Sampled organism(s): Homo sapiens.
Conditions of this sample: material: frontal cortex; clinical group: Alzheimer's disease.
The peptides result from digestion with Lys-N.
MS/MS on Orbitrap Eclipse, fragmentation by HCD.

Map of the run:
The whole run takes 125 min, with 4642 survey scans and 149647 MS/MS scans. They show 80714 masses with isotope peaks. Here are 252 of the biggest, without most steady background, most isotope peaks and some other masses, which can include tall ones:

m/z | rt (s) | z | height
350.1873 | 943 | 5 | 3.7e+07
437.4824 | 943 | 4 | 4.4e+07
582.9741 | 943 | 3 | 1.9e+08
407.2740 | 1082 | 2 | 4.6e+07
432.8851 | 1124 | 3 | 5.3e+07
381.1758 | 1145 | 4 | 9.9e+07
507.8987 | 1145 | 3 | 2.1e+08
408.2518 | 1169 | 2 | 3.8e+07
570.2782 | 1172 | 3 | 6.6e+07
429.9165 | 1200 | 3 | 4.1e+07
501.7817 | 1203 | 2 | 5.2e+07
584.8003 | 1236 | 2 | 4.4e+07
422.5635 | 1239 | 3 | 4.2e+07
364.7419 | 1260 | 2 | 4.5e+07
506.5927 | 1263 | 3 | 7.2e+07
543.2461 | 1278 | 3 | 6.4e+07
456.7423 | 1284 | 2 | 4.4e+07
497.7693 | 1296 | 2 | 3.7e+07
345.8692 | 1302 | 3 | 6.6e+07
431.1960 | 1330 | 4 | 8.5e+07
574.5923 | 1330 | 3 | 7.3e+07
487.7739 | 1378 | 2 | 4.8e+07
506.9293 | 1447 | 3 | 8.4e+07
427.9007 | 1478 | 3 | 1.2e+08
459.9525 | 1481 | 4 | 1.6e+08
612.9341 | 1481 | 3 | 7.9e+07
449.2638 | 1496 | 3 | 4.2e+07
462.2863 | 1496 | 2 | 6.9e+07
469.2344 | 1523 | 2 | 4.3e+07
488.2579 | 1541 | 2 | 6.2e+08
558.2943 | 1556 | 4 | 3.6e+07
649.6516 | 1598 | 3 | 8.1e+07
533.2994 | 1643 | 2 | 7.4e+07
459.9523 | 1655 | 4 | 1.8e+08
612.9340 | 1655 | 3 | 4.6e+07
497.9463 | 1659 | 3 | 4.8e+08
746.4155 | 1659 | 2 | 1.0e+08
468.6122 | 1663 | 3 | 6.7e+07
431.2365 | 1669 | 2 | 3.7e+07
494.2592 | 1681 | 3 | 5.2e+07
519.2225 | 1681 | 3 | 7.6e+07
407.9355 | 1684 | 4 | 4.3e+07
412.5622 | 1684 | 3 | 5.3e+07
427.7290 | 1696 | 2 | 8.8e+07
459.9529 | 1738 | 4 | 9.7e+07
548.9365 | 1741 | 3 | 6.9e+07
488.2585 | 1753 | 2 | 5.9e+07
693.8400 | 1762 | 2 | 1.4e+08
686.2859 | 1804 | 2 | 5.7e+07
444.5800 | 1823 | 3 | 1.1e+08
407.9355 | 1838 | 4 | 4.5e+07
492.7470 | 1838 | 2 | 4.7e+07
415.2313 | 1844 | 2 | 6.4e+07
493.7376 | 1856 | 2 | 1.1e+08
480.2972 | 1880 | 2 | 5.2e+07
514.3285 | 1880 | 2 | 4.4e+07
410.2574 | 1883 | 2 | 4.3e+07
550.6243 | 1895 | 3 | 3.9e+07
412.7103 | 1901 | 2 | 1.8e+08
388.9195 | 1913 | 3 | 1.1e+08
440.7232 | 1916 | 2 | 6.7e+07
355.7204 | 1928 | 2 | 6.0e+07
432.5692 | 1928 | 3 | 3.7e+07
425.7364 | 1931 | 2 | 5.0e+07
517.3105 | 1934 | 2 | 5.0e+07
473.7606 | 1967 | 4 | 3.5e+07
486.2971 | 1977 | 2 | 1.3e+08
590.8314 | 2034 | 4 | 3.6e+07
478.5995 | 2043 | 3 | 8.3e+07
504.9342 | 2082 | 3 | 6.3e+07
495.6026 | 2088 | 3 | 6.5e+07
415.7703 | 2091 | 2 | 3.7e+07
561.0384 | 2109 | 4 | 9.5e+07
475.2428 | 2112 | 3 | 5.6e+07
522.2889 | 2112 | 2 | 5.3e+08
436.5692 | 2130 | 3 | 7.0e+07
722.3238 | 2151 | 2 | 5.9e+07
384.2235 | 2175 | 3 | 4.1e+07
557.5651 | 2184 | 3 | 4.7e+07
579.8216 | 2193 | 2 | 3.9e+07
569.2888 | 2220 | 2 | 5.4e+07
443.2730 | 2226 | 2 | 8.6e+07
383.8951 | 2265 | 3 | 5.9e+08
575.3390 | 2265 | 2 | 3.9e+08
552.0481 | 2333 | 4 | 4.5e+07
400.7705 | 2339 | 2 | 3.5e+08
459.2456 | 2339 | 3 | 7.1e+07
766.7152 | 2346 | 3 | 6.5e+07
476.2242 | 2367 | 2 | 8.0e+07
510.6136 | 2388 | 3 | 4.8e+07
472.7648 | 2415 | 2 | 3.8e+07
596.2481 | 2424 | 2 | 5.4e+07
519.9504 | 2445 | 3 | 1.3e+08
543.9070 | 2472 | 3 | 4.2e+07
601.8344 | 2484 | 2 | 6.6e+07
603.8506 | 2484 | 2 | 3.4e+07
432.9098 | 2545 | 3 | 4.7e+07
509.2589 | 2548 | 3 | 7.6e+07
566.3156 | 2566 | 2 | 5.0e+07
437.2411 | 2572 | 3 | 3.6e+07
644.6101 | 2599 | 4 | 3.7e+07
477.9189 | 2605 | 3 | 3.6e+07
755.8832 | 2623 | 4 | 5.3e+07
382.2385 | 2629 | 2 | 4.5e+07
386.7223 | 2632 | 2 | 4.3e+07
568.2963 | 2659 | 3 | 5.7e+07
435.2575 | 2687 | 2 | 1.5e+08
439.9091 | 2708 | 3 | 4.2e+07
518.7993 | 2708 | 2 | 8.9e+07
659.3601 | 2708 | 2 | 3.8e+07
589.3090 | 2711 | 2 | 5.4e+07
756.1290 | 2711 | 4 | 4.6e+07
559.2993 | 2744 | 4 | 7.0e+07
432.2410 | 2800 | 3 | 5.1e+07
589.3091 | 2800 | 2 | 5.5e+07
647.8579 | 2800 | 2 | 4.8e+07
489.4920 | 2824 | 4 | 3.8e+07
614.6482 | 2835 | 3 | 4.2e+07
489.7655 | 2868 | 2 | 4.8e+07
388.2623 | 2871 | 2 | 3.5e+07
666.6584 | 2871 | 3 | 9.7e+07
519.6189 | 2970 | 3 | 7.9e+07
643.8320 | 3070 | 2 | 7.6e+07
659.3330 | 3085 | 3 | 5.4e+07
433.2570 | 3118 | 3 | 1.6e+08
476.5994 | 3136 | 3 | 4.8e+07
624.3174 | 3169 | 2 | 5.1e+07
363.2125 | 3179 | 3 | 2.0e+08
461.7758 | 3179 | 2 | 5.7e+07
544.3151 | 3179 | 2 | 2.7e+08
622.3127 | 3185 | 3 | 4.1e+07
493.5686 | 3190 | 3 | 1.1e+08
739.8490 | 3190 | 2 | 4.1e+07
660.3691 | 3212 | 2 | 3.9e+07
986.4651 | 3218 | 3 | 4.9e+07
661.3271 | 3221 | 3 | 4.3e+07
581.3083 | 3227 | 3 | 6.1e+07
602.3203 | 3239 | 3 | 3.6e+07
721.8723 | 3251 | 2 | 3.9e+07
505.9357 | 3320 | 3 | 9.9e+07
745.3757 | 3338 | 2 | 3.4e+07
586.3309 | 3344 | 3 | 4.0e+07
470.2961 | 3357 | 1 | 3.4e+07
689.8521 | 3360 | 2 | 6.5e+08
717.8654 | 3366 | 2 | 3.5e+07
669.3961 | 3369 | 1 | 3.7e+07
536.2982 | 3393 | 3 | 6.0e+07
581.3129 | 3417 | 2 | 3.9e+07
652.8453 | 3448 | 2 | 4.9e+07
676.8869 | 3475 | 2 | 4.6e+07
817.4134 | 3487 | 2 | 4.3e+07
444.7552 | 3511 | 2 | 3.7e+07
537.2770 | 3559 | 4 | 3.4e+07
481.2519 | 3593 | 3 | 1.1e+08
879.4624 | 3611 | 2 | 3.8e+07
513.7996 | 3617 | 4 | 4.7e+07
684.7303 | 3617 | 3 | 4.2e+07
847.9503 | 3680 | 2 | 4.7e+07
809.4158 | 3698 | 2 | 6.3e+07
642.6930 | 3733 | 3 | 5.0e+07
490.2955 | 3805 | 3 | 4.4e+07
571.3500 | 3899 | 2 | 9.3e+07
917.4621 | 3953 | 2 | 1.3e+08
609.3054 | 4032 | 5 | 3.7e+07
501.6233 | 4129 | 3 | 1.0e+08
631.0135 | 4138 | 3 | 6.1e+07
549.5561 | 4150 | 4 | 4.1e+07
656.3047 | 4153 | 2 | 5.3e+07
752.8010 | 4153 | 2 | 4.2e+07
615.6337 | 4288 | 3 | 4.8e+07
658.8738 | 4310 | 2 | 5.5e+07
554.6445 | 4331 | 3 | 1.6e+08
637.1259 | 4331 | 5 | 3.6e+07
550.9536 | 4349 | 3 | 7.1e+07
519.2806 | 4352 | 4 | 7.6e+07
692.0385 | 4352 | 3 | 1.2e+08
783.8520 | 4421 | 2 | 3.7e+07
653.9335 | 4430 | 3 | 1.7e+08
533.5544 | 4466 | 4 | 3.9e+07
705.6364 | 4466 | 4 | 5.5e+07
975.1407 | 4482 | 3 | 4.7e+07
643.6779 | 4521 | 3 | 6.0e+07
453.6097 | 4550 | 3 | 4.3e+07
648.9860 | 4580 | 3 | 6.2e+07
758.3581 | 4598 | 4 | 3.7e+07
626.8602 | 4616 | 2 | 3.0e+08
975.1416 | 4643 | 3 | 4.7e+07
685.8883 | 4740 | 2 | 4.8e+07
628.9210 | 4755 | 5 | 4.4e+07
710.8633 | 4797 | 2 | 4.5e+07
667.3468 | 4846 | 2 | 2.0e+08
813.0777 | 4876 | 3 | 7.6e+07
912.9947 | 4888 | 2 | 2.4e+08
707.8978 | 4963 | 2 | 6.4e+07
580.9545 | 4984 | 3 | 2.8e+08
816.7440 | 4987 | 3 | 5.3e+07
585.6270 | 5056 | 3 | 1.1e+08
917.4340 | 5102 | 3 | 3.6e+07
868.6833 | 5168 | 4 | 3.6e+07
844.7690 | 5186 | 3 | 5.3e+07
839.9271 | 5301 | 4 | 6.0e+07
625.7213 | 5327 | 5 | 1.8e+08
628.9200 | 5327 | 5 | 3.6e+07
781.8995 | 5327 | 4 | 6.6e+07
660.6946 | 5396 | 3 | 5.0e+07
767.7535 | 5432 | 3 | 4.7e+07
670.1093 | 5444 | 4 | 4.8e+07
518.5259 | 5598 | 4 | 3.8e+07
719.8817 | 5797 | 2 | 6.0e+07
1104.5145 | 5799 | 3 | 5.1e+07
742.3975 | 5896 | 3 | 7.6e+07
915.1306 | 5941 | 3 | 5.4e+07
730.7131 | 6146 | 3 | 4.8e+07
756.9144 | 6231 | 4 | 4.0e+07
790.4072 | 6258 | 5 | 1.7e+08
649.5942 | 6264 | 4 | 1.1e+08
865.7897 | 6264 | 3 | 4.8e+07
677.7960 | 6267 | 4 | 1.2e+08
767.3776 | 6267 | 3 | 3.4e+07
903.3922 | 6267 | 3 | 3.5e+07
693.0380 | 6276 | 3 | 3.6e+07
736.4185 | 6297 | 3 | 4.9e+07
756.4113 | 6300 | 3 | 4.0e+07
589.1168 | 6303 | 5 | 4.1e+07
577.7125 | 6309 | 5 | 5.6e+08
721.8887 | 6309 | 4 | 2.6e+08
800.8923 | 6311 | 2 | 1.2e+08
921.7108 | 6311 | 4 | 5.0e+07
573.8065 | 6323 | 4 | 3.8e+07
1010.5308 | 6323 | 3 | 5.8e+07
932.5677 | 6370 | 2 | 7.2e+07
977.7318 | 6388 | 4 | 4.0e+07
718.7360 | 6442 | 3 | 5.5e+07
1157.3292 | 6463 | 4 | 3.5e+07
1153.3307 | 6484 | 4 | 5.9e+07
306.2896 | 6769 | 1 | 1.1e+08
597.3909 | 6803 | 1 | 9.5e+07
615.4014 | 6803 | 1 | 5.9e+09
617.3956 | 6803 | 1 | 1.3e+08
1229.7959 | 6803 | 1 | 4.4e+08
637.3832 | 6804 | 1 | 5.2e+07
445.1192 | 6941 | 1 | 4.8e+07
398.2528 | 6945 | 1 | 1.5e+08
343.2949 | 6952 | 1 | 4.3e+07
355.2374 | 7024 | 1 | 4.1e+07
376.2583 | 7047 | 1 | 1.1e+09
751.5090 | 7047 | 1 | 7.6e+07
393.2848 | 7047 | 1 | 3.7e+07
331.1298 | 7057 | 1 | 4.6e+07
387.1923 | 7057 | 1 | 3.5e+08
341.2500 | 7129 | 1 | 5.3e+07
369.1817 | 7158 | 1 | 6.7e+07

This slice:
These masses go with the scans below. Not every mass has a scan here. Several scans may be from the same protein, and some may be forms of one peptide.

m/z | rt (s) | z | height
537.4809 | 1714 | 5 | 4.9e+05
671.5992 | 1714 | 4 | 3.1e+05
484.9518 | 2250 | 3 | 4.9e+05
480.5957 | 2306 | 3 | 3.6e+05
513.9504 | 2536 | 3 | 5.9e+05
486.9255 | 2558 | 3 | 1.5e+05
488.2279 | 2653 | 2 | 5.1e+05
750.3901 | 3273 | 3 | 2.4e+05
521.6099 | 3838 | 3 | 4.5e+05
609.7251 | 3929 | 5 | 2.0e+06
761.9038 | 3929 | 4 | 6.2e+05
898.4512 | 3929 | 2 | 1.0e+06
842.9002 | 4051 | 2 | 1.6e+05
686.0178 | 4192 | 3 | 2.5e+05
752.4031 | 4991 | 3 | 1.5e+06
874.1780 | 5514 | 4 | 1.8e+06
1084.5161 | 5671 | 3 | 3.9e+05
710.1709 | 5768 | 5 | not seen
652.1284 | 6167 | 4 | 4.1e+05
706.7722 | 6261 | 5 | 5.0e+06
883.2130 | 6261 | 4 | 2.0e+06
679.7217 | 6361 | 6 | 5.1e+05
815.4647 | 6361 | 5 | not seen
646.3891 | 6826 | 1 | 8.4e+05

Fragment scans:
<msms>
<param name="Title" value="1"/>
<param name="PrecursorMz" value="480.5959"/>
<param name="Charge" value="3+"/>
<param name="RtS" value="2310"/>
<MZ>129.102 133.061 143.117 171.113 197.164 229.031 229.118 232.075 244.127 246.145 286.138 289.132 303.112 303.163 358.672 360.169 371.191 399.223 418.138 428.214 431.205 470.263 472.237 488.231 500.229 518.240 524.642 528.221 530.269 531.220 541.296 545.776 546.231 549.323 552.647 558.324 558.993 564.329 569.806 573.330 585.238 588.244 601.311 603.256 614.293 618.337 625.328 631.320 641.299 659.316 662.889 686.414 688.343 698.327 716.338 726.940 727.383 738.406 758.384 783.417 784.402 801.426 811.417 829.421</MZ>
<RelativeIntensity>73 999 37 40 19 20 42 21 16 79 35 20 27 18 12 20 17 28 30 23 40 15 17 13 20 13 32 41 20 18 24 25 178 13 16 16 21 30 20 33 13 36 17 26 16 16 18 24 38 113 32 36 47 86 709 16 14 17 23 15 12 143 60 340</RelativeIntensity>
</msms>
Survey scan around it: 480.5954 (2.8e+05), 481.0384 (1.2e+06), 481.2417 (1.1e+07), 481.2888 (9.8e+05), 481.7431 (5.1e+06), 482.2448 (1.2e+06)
Candidate: KAEPLAVGKEDPVS
Match confidence: speculative
Other possibilities: nothing close
Ions assigned:
y5 546.23
b11++ 569.81
b12++ 618.34
y5-H2O 528.22
Probable second peptide in the scan: KC(+57.02)AADLGLN/2 at m/z 481.24, with y1 133.06, y2 246.15, b2 289.13, y3 303.16, b3 360.17, b4 431.21, b6 659.32, b7 716.34, b8 829.42

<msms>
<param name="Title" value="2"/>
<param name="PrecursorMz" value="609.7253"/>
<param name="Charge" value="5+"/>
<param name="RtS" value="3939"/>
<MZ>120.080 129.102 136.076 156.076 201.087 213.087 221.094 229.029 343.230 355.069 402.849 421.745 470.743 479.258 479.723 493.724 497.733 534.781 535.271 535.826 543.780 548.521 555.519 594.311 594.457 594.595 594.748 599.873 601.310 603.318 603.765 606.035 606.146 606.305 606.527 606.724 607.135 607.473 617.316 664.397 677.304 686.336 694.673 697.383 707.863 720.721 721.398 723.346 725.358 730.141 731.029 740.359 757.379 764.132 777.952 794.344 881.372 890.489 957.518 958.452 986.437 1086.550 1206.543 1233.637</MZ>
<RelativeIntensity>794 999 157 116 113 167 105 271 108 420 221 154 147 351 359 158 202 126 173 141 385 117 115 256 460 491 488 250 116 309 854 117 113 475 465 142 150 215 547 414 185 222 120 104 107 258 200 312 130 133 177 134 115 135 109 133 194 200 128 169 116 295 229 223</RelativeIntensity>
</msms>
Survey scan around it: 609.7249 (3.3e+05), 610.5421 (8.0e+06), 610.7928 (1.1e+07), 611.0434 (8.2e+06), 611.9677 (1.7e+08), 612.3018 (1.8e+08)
Candidate: KAEEIDAKAEEEFNIEKGRLVQTQRL
Match confidence: good
Other possibilities: nothing close
Ions assigned:
y9++ 535.83
y10++ 599.87
y11++ 664.40
y13++ 777.95
y18+++ 720.72
b6 686.34
b7 757.38
immonium F 120.08
Probable second peptide in the scan: KLRFPAEDEFPDLSAHNNHMA/4 at m/z 610.54, with y2 221.09, y7 794.34, y8 881.37, b8 957.52, y11 1206.54, b10 1233.64

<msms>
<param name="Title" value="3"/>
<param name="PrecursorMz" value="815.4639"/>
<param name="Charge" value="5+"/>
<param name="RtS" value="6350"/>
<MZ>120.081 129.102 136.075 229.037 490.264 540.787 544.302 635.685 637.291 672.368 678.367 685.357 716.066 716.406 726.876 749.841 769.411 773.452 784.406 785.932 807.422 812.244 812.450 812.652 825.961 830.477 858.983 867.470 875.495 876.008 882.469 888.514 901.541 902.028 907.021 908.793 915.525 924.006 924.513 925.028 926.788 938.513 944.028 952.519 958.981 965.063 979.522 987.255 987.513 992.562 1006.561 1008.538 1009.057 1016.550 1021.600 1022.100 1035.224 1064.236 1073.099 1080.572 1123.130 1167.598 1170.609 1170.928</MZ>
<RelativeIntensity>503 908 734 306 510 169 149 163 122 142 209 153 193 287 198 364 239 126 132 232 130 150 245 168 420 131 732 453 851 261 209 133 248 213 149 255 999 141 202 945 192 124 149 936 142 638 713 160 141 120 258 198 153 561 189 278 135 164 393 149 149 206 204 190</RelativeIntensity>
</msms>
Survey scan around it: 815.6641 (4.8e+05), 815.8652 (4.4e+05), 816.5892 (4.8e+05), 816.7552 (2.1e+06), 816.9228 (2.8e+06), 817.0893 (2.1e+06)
Candidate: KVVKDTTRYQVLLDGLVLQGLYQLLEPRMIVRC(+57.02)R
Match confidence: good
Other possibilities: nothing close
Ions assigned:
y8++ 544.30
y12++ 785.93
y13++ 867.47
y14++ 924.01
y15++ 952.52
y16++ 1016.55
y17++ 1073.10
b12++ 716.41
b14++ 830.48
b15++ 858.98
b16++ 915.53
b17++ 965.06
b18++ 1021.60
b16-NH3++ 907.02
immonium Y 136.08
y14++ isotope 924.51
b18++ isotope 1022.10

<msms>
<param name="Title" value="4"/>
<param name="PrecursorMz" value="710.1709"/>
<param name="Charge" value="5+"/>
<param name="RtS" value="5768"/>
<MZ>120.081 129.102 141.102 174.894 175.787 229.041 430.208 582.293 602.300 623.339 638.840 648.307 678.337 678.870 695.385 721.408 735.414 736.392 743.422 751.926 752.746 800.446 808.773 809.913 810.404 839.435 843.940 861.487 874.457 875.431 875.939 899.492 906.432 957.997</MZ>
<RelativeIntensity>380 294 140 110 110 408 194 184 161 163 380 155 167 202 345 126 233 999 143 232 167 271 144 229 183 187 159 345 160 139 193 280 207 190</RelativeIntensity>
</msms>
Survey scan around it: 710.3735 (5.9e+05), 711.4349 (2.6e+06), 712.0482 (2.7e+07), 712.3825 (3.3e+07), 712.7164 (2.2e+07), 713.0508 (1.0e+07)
Candidate: KVSNTLESRLDLIAQQMM(+15.99)PEVRGALFGANANR via the M+1 peak
Match confidence: tentative
Other possibilities: KVSNTLESRLDLIAQQM(+15.99)MPEVRGALFGANANR via the M+1 peak, speculative; KVSNTLESRLDLIAQQ(+0.98)MM(+15.99)PEVRGALFGANANR, speculative
Ions assigned (top candidate):
y6 602.30
y12++ 623.34
y14++ 736.39
y15++ 809.91
y16++ 875.43
b12++ 678.87
b13++ 735.41
immonium F 120.08
y16++ isotope 875.94

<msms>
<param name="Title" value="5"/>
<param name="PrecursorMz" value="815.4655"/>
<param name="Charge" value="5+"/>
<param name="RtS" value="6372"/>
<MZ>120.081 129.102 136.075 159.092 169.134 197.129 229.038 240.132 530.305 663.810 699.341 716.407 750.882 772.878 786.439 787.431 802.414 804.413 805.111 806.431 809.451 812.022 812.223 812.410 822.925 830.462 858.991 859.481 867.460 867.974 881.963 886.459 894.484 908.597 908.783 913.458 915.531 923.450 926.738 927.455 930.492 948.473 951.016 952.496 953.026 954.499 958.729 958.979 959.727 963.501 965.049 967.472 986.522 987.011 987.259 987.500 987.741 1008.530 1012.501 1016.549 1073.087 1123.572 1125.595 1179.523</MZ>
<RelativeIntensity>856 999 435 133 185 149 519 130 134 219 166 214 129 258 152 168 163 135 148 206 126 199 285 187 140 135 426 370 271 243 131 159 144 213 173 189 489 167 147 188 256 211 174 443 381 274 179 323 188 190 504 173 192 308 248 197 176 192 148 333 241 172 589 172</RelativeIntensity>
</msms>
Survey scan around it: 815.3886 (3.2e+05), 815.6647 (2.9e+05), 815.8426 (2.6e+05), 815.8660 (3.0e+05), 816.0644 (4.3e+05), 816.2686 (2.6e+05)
The same precursor as scan 3 and at about the same time. The peaks in common include scan 3's b12++, b14++, b15++, b16++, b17++, y13++, y16++ and y17++.
Candidate: KVVKDTTRYQVLLDGLVLQGLYQLLEPRMIVRC(+57.02)R
Match confidence: tentative
Other possibilities: nothing close
Ions assigned:
y13++ 867.46
y15++ 952.50
y16++ 1016.55
y17++ 1073.09
y19+++ 786.44
b12++ 716.41
b14++ 830.46
b15++ 858.99
b16++ 915.53
b17++ 965.05
immonium Y 136.08

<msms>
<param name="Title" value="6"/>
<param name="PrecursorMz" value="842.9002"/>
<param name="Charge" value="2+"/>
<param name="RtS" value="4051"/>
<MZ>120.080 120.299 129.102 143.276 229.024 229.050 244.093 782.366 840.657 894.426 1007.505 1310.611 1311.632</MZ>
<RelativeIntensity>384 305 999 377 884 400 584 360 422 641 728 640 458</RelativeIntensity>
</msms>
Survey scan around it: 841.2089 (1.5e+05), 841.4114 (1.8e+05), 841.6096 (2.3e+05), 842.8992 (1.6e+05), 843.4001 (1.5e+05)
Candidate: KALSDSYELSTDLQD
Match confidence: tentative
Other possibilities: nothing close
Ions assigned:
b8 894.43
b9 1007.51
b12 1310.61
y2-H2O 244.09

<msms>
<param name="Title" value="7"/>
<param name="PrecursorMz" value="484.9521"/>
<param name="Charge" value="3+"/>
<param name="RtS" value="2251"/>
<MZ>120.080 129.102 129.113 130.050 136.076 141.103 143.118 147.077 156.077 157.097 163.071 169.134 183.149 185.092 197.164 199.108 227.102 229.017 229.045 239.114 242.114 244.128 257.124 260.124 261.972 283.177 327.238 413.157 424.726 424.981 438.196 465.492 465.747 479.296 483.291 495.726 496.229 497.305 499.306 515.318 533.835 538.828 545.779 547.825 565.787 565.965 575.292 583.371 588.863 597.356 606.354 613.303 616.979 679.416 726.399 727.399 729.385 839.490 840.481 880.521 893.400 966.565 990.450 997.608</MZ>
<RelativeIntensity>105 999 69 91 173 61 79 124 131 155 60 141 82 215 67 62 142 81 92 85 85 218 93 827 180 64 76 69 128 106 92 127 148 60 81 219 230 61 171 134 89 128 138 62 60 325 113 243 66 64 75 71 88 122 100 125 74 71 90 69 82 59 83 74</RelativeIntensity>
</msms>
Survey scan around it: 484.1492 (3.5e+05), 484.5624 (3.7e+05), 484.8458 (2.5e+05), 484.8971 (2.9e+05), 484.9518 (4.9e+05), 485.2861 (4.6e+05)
Candidate: KVVSTPGKTVPVPSG
Match confidence: good
Other possibilities: nothing close
Ions assigned:
y2 163.07
y3 260.12
b3 327.24
b5 515.32
b10 997.61
b10++ 499.31
b11++ 547.83
y3-H2O 242.11
b5-H2O 497.31
b9-H2O 880.52
b11-H2O++ 538.83
internal PGK 283.18
internal PGKTV 483.29

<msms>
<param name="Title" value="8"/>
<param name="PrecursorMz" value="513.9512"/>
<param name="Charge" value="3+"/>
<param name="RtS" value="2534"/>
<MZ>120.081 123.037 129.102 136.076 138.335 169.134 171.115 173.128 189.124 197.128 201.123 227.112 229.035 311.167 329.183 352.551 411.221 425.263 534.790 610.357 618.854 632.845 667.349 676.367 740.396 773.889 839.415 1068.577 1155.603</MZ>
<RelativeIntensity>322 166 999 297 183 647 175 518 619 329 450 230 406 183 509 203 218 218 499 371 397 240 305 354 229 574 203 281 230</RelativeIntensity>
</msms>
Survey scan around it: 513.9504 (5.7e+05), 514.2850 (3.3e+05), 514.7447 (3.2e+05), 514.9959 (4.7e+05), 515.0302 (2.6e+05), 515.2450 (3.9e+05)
Candidate: KAEPLASGKGEPVSLG
Match confidence: good
Other possibilities: nothing close
Ions assigned:
y2 189.12
b3 329.18
b6 610.36
b11 1068.58
b11++ 534.79
b13++ 632.85
b14++ 676.37
y2-H2O 171.12

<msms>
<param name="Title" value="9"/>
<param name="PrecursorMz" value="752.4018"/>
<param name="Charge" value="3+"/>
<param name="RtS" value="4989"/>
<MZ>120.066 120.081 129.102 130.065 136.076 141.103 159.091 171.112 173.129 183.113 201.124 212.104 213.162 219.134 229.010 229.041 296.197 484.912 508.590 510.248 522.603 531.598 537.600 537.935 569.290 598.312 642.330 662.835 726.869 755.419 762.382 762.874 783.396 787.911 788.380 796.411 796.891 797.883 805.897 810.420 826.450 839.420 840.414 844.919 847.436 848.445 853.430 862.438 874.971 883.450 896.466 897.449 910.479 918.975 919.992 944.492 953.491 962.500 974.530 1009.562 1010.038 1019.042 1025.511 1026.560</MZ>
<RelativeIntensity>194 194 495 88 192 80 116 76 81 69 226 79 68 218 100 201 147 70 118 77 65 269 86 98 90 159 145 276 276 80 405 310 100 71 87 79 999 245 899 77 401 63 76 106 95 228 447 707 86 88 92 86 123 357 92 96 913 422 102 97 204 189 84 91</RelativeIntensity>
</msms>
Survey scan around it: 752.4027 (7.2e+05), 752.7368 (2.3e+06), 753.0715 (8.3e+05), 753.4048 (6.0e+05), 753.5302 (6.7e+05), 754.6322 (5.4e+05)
Candidate: KRNQDLAPNSAEQASILSLVT
Match confidence: firm
Other possibilities: nothing close
Ions assigned:
y1 120.07
y2 219.13
b5 642.33
b6 755.42
b7 826.45
b11++ 598.31
b12++ 662.84
b13++ 726.87
b14++ 762.38
b15++ 805.90
b16++ 862.44
b17++ 918.98
b18++ 962.50
b19++ 1019.04
y2-H2O 201.12
b15-H2O++ 796.89
b16-H2O++ 853.43
b17-NH3++ 910.48
b18-H2O++ 953.49
b19-H2O++ 1010.04
internal PN 212.10
internal LV 213.16

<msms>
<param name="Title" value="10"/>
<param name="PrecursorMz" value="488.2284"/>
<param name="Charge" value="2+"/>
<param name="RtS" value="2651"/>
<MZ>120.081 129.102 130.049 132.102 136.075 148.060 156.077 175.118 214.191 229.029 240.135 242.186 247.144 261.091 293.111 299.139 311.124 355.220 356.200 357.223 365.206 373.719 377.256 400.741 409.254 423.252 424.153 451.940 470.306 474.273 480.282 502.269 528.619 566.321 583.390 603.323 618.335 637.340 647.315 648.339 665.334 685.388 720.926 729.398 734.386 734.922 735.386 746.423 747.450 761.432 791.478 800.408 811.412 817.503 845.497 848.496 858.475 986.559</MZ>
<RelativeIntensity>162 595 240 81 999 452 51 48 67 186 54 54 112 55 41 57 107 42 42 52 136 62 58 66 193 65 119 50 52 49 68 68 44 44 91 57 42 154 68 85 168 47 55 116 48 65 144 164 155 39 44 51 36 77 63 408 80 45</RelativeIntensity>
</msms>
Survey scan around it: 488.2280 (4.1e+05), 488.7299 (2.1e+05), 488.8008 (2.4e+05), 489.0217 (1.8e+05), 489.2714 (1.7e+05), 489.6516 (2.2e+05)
Candidate: KIMEYYE
Match confidence: fair
Other possibilities: nothing close
Ions assigned:
y1 148.06
y2 311.12
b2 242.19
b4 502.27
b5 665.33
y1-H2O 130.05
y2-H2O 293.11
b3-H2O 355.22
b3-NH3 356.20
a2 214.19
a4 474.27
a5 637.34
internal MEY 424.15
immonium Y 136.08

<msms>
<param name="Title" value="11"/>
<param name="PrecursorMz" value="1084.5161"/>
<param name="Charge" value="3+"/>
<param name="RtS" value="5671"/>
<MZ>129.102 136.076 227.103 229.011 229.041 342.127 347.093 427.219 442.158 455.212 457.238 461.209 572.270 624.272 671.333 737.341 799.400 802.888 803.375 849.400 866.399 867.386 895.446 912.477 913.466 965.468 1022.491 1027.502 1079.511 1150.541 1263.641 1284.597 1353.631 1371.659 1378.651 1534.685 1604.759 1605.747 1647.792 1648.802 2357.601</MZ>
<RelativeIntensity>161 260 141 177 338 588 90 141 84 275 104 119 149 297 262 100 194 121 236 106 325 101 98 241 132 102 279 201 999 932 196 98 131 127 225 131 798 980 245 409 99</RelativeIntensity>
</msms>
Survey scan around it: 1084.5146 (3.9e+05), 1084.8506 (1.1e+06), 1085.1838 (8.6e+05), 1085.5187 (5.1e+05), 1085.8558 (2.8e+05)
Candidate: KNDVDVQIDQESYLPEDIAGGVEIYNGDR
Match confidence: firm
Other possibilities: nothing close
Ions assigned:
y4 461.21
y5 624.27
y7 866.40
y8 965.47
y9 1022.49
y10 1079.51
y11 1150.54
y12 1263.64
y13 1378.65
y15 1604.76
y15++ 802.89
b4 457.24
b5 572.27
b6 671.33
b7 799.40
b8 912.48
b9 1027.50
b11 1284.60
b12 1371.66
b13 1534.69
b14 1647.79
b8-NH3 895.45
b12-H2O 1353.63
internal PE 227.10
internal PED 342.13
internal LPED 455.21
immonium Y 136.08
b14 isotope 1648.80

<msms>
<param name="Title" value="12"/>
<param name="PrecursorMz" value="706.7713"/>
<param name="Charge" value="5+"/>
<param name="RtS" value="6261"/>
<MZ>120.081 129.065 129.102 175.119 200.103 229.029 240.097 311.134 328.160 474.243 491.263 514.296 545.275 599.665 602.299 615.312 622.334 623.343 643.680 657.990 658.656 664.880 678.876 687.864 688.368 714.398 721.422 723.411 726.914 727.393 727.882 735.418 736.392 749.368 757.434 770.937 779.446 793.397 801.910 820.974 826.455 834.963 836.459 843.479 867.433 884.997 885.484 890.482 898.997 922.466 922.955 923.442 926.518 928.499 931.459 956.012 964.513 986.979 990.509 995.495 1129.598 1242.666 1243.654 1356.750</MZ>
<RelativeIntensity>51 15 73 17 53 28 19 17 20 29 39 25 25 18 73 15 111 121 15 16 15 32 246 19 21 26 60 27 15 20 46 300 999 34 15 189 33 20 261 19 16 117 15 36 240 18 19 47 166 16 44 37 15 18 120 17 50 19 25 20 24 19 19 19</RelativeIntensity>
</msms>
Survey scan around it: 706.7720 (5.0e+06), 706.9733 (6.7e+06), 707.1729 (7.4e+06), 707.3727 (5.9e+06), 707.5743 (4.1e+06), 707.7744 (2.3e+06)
Candidate: KVSNTLESRLDLIAQQMMPEVRGALFGANANR
Match confidence: firm
Other possibilities: nothing close
Ions assigned:
y1 175.12
y4 474.24
y5 545.28
y6 602.30
y7 749.37
y10 990.51
y12++ 623.34
y13++ 687.86
y14++ 736.39
y14+++ 491.26
y15++ 801.91
y16++ 867.43
y17++ 931.46
y18++ 995.50
b11 1243.65
b11++ 622.33
b12 1356.75
b12++ 678.88
b13++ 735.42
b14++ 770.94
b14+++ 514.30
b15++ 834.96
b16++ 899.00
b16+++ 599.67
b17++ 964.51
y14-H2O++ 727.39
y14-NH3++ 727.88
y15-NH3++ 793.40
y17-NH3++ 922.96
y18-NH3++ 986.98
b15-NH3++ 826.46
b16-NH3++ 890.48
b17-NH3++ 956.01
internal GA 129.07
internal AQ 200.10
internal AQQ 328.16
immonium F 120.08
y13++ isotope 688.37

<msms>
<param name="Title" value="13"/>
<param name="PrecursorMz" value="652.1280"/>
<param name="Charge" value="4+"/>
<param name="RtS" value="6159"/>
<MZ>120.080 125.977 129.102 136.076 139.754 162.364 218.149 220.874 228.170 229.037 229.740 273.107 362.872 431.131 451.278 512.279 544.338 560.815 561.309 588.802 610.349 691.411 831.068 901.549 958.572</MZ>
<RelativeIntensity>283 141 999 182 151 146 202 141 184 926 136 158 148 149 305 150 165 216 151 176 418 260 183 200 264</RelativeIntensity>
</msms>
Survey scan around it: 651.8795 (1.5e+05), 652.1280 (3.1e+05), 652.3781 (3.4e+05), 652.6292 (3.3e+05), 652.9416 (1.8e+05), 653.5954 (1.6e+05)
Candidate: KVPFIHVGNQVVSELGPIVQFVKA
Match confidence: good
Other possibilities: nothing close
Ions assigned:
y2 218.15
y6 691.41
y8 901.55
y8++ 451.28
y9 958.57
b2 228.17
b10++ 560.82
b11++ 610.35
b14+++ 512.28
immonium F 120.08

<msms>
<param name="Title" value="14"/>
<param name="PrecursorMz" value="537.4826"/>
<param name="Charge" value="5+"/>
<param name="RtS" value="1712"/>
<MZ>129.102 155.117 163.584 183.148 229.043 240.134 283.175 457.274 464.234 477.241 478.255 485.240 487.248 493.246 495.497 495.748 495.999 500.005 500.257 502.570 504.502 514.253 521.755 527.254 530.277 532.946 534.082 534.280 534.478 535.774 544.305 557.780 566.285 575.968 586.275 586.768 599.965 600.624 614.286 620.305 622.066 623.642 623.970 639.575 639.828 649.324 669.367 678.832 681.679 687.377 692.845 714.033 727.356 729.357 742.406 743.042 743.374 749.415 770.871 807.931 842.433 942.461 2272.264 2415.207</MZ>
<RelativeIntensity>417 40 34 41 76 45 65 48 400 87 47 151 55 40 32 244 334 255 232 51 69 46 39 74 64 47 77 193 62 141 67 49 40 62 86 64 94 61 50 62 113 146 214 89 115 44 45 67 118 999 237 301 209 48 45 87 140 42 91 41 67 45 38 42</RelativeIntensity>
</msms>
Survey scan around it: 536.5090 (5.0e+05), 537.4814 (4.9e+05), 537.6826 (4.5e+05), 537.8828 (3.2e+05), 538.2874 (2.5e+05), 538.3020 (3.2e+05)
Candidate: KAGTVSPGKEDPVSSRREDPISAGSR
Match confidence: good
Other possibilities: nothing close
Ions assigned:
y5 477.24
y7 687.38
y19+++ 681.68
y20+++ 714.03
y21+++ 743.04
b5 457.27
b6 544.31
b10++ 478.26
b11++ 535.77
b16+++ 532.95
y7-H2O 669.37
b3-NH3 240.13
b11-NH3++ 527.25
precursor-NH3^5 534.08
internal PGK 283.18
precursor-NH3^5 isotope 534.28
precursor-NH3^5 2nd isotope 534.48
y21+++ isotope 743.37

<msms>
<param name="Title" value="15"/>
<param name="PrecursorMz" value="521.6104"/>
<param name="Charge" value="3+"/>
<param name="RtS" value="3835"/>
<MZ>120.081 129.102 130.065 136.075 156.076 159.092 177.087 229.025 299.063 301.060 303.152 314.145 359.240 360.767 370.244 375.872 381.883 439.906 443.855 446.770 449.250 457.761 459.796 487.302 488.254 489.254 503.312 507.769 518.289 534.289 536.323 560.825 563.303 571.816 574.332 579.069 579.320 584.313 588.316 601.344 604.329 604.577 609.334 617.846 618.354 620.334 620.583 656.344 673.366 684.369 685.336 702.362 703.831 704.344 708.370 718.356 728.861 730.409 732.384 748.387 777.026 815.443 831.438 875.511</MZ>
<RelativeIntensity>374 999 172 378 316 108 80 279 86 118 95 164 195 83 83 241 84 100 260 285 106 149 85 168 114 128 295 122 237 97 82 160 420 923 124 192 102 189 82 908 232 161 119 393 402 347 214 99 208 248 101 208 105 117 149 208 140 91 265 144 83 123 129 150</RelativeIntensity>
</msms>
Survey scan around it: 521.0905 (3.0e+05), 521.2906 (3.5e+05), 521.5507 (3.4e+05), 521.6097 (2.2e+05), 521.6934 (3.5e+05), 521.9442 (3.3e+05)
Candidate: KIQMSNLM(+15.99)NQARL
Match confidence: firm
Other possibilities: nothing close
Ions assigned:
y3 359.24
y4 487.30
y5 601.34
y6 748.39
y8++ 488.25
b3 370.24
b5 588.32
b6 702.36
b7 815.44
y5-NH3 584.31
b6-NH3 685.34

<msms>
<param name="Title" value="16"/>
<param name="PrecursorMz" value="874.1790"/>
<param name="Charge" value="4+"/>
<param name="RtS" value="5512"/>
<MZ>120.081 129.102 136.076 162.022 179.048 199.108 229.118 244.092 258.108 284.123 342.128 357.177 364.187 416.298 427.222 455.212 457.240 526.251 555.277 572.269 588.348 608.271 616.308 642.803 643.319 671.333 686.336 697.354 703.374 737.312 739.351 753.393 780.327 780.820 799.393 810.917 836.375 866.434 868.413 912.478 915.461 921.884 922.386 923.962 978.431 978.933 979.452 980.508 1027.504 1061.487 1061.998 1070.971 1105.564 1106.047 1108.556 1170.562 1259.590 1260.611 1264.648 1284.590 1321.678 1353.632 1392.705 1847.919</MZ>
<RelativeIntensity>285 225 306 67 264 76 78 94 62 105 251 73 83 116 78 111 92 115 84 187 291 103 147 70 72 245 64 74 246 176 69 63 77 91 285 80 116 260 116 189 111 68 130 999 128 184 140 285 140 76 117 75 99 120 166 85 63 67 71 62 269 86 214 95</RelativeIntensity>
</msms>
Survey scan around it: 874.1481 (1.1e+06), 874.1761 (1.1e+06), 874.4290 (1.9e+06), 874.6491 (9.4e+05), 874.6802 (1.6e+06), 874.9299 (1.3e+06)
Compared with scan 11, this peptide measures about 242.16 Da heavier. Shared peaks include scan 11's b4, b5, b6, b7, b8, b9 and b11. Shifted by that mass: that scan's y4 to 703.37 (y6 here), y5 to 866.43 (y7 here), y7 to 1108.56 (y9 here), y9 to 1264.65 (y11 here), y10 to 1321.68 (y12 here).
Candidate: KNDVDVQIDQESYLPEDIAGGVEIYN(+0.98)GDRKI
Match confidence: firm
Other possibilities: nothing close
Ions assigned:
y3 416.30
y5 588.35
y6 703.37
y7 866.43
y9 1108.56
y11 1264.65
y12 1321.68
y13 1392.71
y14++ 753.39
y15++ 810.92
y17++ 923.96
y17+++ 616.31
y18++ 980.51
y20++ 1105.56
b4 457.24
b5 572.27
b6 671.33
b7 799.39
b8 912.48
b9 1027.50
b11 1284.59
b11++ 642.80
b12++ 686.34
y17-NH3++ 915.46
b12-H2O 1353.63
internal ID 229.12
internal DQ 244.09
internal QE 258.11
internal PED 342.13
internal QID 357.18
internal SYL 364.19
internal LPED 455.21
internal PEDIA 526.25
immonium Y 136.08

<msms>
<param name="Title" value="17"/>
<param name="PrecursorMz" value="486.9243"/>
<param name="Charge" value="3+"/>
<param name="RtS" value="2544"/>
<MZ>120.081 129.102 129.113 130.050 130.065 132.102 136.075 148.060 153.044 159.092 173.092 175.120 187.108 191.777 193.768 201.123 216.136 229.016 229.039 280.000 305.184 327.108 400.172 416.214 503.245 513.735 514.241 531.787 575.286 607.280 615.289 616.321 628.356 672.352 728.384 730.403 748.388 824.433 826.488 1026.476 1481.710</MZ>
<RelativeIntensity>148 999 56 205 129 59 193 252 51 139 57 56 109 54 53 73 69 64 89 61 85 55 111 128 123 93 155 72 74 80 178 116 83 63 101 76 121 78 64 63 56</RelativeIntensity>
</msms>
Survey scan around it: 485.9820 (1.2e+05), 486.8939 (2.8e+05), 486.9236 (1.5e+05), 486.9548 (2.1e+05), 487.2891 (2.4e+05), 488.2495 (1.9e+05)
Candidate: KSFDHLISDTKAP
Match confidence: good
Other possibilities: nothing close
Ions assigned:
y2 187.11
b2 216.14
b5 615.29
b12++ 672.35
b7-NH3 824.43
immonium F 120.08

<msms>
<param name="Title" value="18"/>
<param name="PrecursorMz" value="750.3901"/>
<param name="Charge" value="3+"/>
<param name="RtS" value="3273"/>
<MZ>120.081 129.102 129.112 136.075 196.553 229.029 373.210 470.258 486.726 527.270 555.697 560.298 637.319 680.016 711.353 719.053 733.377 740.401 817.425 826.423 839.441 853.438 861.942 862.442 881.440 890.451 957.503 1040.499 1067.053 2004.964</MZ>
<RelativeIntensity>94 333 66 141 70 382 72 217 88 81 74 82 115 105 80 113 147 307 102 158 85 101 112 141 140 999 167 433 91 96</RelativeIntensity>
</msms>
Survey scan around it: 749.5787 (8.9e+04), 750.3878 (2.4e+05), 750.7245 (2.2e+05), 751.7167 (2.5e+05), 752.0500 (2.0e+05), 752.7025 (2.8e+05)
Candidate: KTNPVSSGPGDPRSLGTAGPPSAV
Match confidence: tentative
Other possibilities: nothing close
Ions assigned:
y4 373.21
y5 470.26
b11 1040.50
b17++ 826.42
b18++ 861.94
b19++ 890.45
b17-H2O++ 817.43
b19-H2O++ 881.44
immonium R 129.11
b18++ isotope 862.44

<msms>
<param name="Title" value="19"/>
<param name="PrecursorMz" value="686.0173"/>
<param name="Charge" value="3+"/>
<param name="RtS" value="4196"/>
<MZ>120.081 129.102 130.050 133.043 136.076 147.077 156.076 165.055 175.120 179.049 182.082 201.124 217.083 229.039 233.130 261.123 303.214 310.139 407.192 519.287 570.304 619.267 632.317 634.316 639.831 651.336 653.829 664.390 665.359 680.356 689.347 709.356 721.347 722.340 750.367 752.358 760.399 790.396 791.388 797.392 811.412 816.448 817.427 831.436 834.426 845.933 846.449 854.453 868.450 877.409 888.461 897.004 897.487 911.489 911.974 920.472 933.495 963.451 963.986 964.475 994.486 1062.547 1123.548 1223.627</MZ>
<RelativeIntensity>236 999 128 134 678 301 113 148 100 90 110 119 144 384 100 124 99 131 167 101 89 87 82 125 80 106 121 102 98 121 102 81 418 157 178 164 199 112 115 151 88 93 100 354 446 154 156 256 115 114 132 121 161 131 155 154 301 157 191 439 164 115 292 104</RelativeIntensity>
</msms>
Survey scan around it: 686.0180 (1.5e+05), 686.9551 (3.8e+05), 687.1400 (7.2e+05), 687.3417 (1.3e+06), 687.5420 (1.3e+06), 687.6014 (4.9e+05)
Candidate: KFQDLGAAYEVLSDSEKR
Match confidence: firm
Other possibilities: nothing close
Ions assigned:
y1 175.12
y2 303.21
y4 519.29
y5 634.32
y6 721.35
y7 834.43
y8 933.50
y9 1062.55
y17++ 964.48
b7 760.40
b8 831.44
b9 994.49
b10 1123.55
b16++ 877.41
y11-H2O++ 639.83
immonium F 120.08
immonium Y 136.08

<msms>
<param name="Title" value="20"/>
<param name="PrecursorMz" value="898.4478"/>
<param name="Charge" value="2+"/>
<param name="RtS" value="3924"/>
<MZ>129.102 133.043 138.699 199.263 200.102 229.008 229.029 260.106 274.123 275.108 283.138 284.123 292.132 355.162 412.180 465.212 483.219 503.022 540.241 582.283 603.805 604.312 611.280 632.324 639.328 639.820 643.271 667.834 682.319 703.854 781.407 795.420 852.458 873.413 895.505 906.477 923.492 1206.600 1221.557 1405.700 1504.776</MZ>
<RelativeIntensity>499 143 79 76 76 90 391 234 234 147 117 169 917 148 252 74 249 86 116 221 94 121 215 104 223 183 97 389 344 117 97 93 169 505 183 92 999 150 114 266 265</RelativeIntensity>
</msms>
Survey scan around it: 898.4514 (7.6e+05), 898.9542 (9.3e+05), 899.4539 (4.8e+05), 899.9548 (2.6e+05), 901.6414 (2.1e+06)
Candidate: KLPGQEGAAAPGEAGAVC(+57.02)L
Match confidence: good
Other possibilities: nothing close
Ions assigned:
y2 292.13
y9 873.41
b8 781.41
b9 852.46
b10 923.49
b13 1206.60
b13++ 603.81
b14++ 639.33
b15++ 667.83
b16 1405.70
b17 1504.78
y2-H2O 274.12
b10-NH3 906.48
internal GAA 200.10
internal VC(+57.02) 260.11
internal PGQ 283.14
internal PGE 284.12
internal APGE 355.16
internal PGQE 412.18
internal PGEAGA 483.22
internal PGQEGA 540.24
immonium C(cam) 133.04
b13++ isotope 604.31

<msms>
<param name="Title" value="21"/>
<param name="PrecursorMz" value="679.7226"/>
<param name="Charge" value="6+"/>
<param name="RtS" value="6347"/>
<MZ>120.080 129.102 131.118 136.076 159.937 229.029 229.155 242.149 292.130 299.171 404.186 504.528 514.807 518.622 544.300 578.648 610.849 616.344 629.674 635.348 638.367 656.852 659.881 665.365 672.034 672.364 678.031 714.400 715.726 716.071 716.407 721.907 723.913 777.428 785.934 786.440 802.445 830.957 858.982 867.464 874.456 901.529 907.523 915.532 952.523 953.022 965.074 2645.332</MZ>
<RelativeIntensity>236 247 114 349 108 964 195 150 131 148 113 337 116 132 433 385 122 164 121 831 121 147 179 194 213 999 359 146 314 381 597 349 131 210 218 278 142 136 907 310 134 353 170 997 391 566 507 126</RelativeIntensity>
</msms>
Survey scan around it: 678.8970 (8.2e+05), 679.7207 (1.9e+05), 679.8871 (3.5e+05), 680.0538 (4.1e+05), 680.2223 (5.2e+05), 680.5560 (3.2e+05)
Same neutral mass as scan 3, in a different charge state and at about the same time. Recurring here: scan 3's b12++, b15++, b16++, b17++, y8++, y12++, y13++ and y15++.
Candidate: KVVKDTTRYQVLLDGLVLQGLYQLLEPRMIVRC(+57.02)R
Match confidence: good
Other possibilities: nothing close
Ions assigned:
y8++ 544.30
y10++ 665.37
y11++ 721.91
y12++ 785.93
y13++ 867.46
y13+++ 578.65
y14+++ 616.34
y15++ 952.52
y15+++ 635.35
y16+++ 678.03
y17+++ 715.73
y19+++ 786.44
b11++ 659.88
b12++ 716.41
b15++ 858.98
b16++ 915.53
b17++ 965.07
y10-NH3++ 656.85
y12-NH3++ 777.43
internal LQ 242.15
internal YQ 292.13
internal LQG 299.17
immonium Y 136.08
y15++ isotope 953.02

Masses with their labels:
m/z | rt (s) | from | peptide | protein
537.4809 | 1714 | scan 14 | KAGTVSPGKEDPVSSRREDPISAGSR | GPRIN1
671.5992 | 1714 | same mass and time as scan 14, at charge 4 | KAGTVSPGKEDPVSSRREDPISAGSR | GPRIN1
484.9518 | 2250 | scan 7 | KVVSTPGKTVPVPSG | GPRIN1
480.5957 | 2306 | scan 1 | KAEPLAVGKEDPVS (only a guess) | GPRIN1, if the peptide is right
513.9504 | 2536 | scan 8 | KAEPLASGKGEPVSLG | GPRIN1
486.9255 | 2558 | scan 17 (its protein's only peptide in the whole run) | KSFDHLISDTKAP | NF1 (rests on one peptide)
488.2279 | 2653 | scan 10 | KIMEYYE (uncertain) | ATP6V1E1 (or a close relative), if the peptide is right
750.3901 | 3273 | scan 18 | KTNPVSSGPGDPRSLGTAGPPSAV (uncertain) | GPRIN1, if the peptide is right
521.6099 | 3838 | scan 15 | KIQMSNLM(+15.99)NQARL | ATP6V1E1
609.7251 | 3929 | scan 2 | KAEEIDAKAEEEFNIEKGRLVQTQRL | ATP6V1E1 (or a close relative)
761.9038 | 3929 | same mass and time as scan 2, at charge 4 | KAEEIDAKAEEEFNIEKGRLVQTQRL | ATP6V1E1 (or a close relative)
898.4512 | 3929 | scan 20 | KLPGQEGAAAPGEAGAVC(+57.02)L | GPRIN1
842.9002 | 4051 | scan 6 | KALSDSYELSTDLQD (uncertain) | IQSEC2, if the peptide is right
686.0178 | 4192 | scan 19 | KFQDLGAAYEVLSDSEKR | DNAJB11
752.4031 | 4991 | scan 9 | KRNQDLAPNSAEQASILSLVT | ILF2
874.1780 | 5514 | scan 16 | KNDVDVQIDQESYLPEDIAGGVEIYN(+0.98)GDRKI | ATP6V1E1
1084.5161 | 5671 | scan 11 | KNDVDVQIDQESYLPEDIAGGVEIYNGDR | ATP6V1E1
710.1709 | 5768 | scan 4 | KVSNTLESRLDLIAQQMM(+15.99)PEVRGALFGANANR via the M+1 peak (only a guess) | ATP6V1E1, if the peptide is right
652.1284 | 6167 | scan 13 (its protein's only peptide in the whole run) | KVPFIHVGNQVVSELGPIVQFVKA | MTX2 (rests on one peptide)
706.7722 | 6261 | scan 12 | KVSNTLESRLDLIAQQMMPEVRGALFGANANR | ATP6V1E1
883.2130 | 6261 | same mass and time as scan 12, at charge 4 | KVSNTLESRLDLIAQQMMPEVRGALFGANANR | ATP6V1E1
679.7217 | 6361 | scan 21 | KVVKDTTRYQVLLDGLVLQGLYQLLEPRMIVRC(+57.02)R | ATP6V1E1
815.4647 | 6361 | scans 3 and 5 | KVVKDTTRYQVLLDGLVLQGLYQLLEPRMIVRC(+57.02)R | ATP6V1E1
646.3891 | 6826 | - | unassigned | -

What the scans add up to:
- Scans 2, 3, 11, 12, 15, 16 and 21: 6 peptides of V-type proton ATPase subunit E 1 (ATP6V1E1, P36543). These scans cover residues 26-51, 69-81, 104-137 and 160-222 of its 226 residues. 1 of the peptides could also come from a close relative. Scans 4, 5 and 10 may belong here too.
- Scans 7, 8, 14 and 20: 4 peptides of G protein-regulated inducer of neurite outgrowth 1 (GPRIN1, Q7Z2K8). These scans cover residues 447-472, 574-588, 641-659 and 677-692 of its 1008 residues. Scans 1 and 18 may belong here too.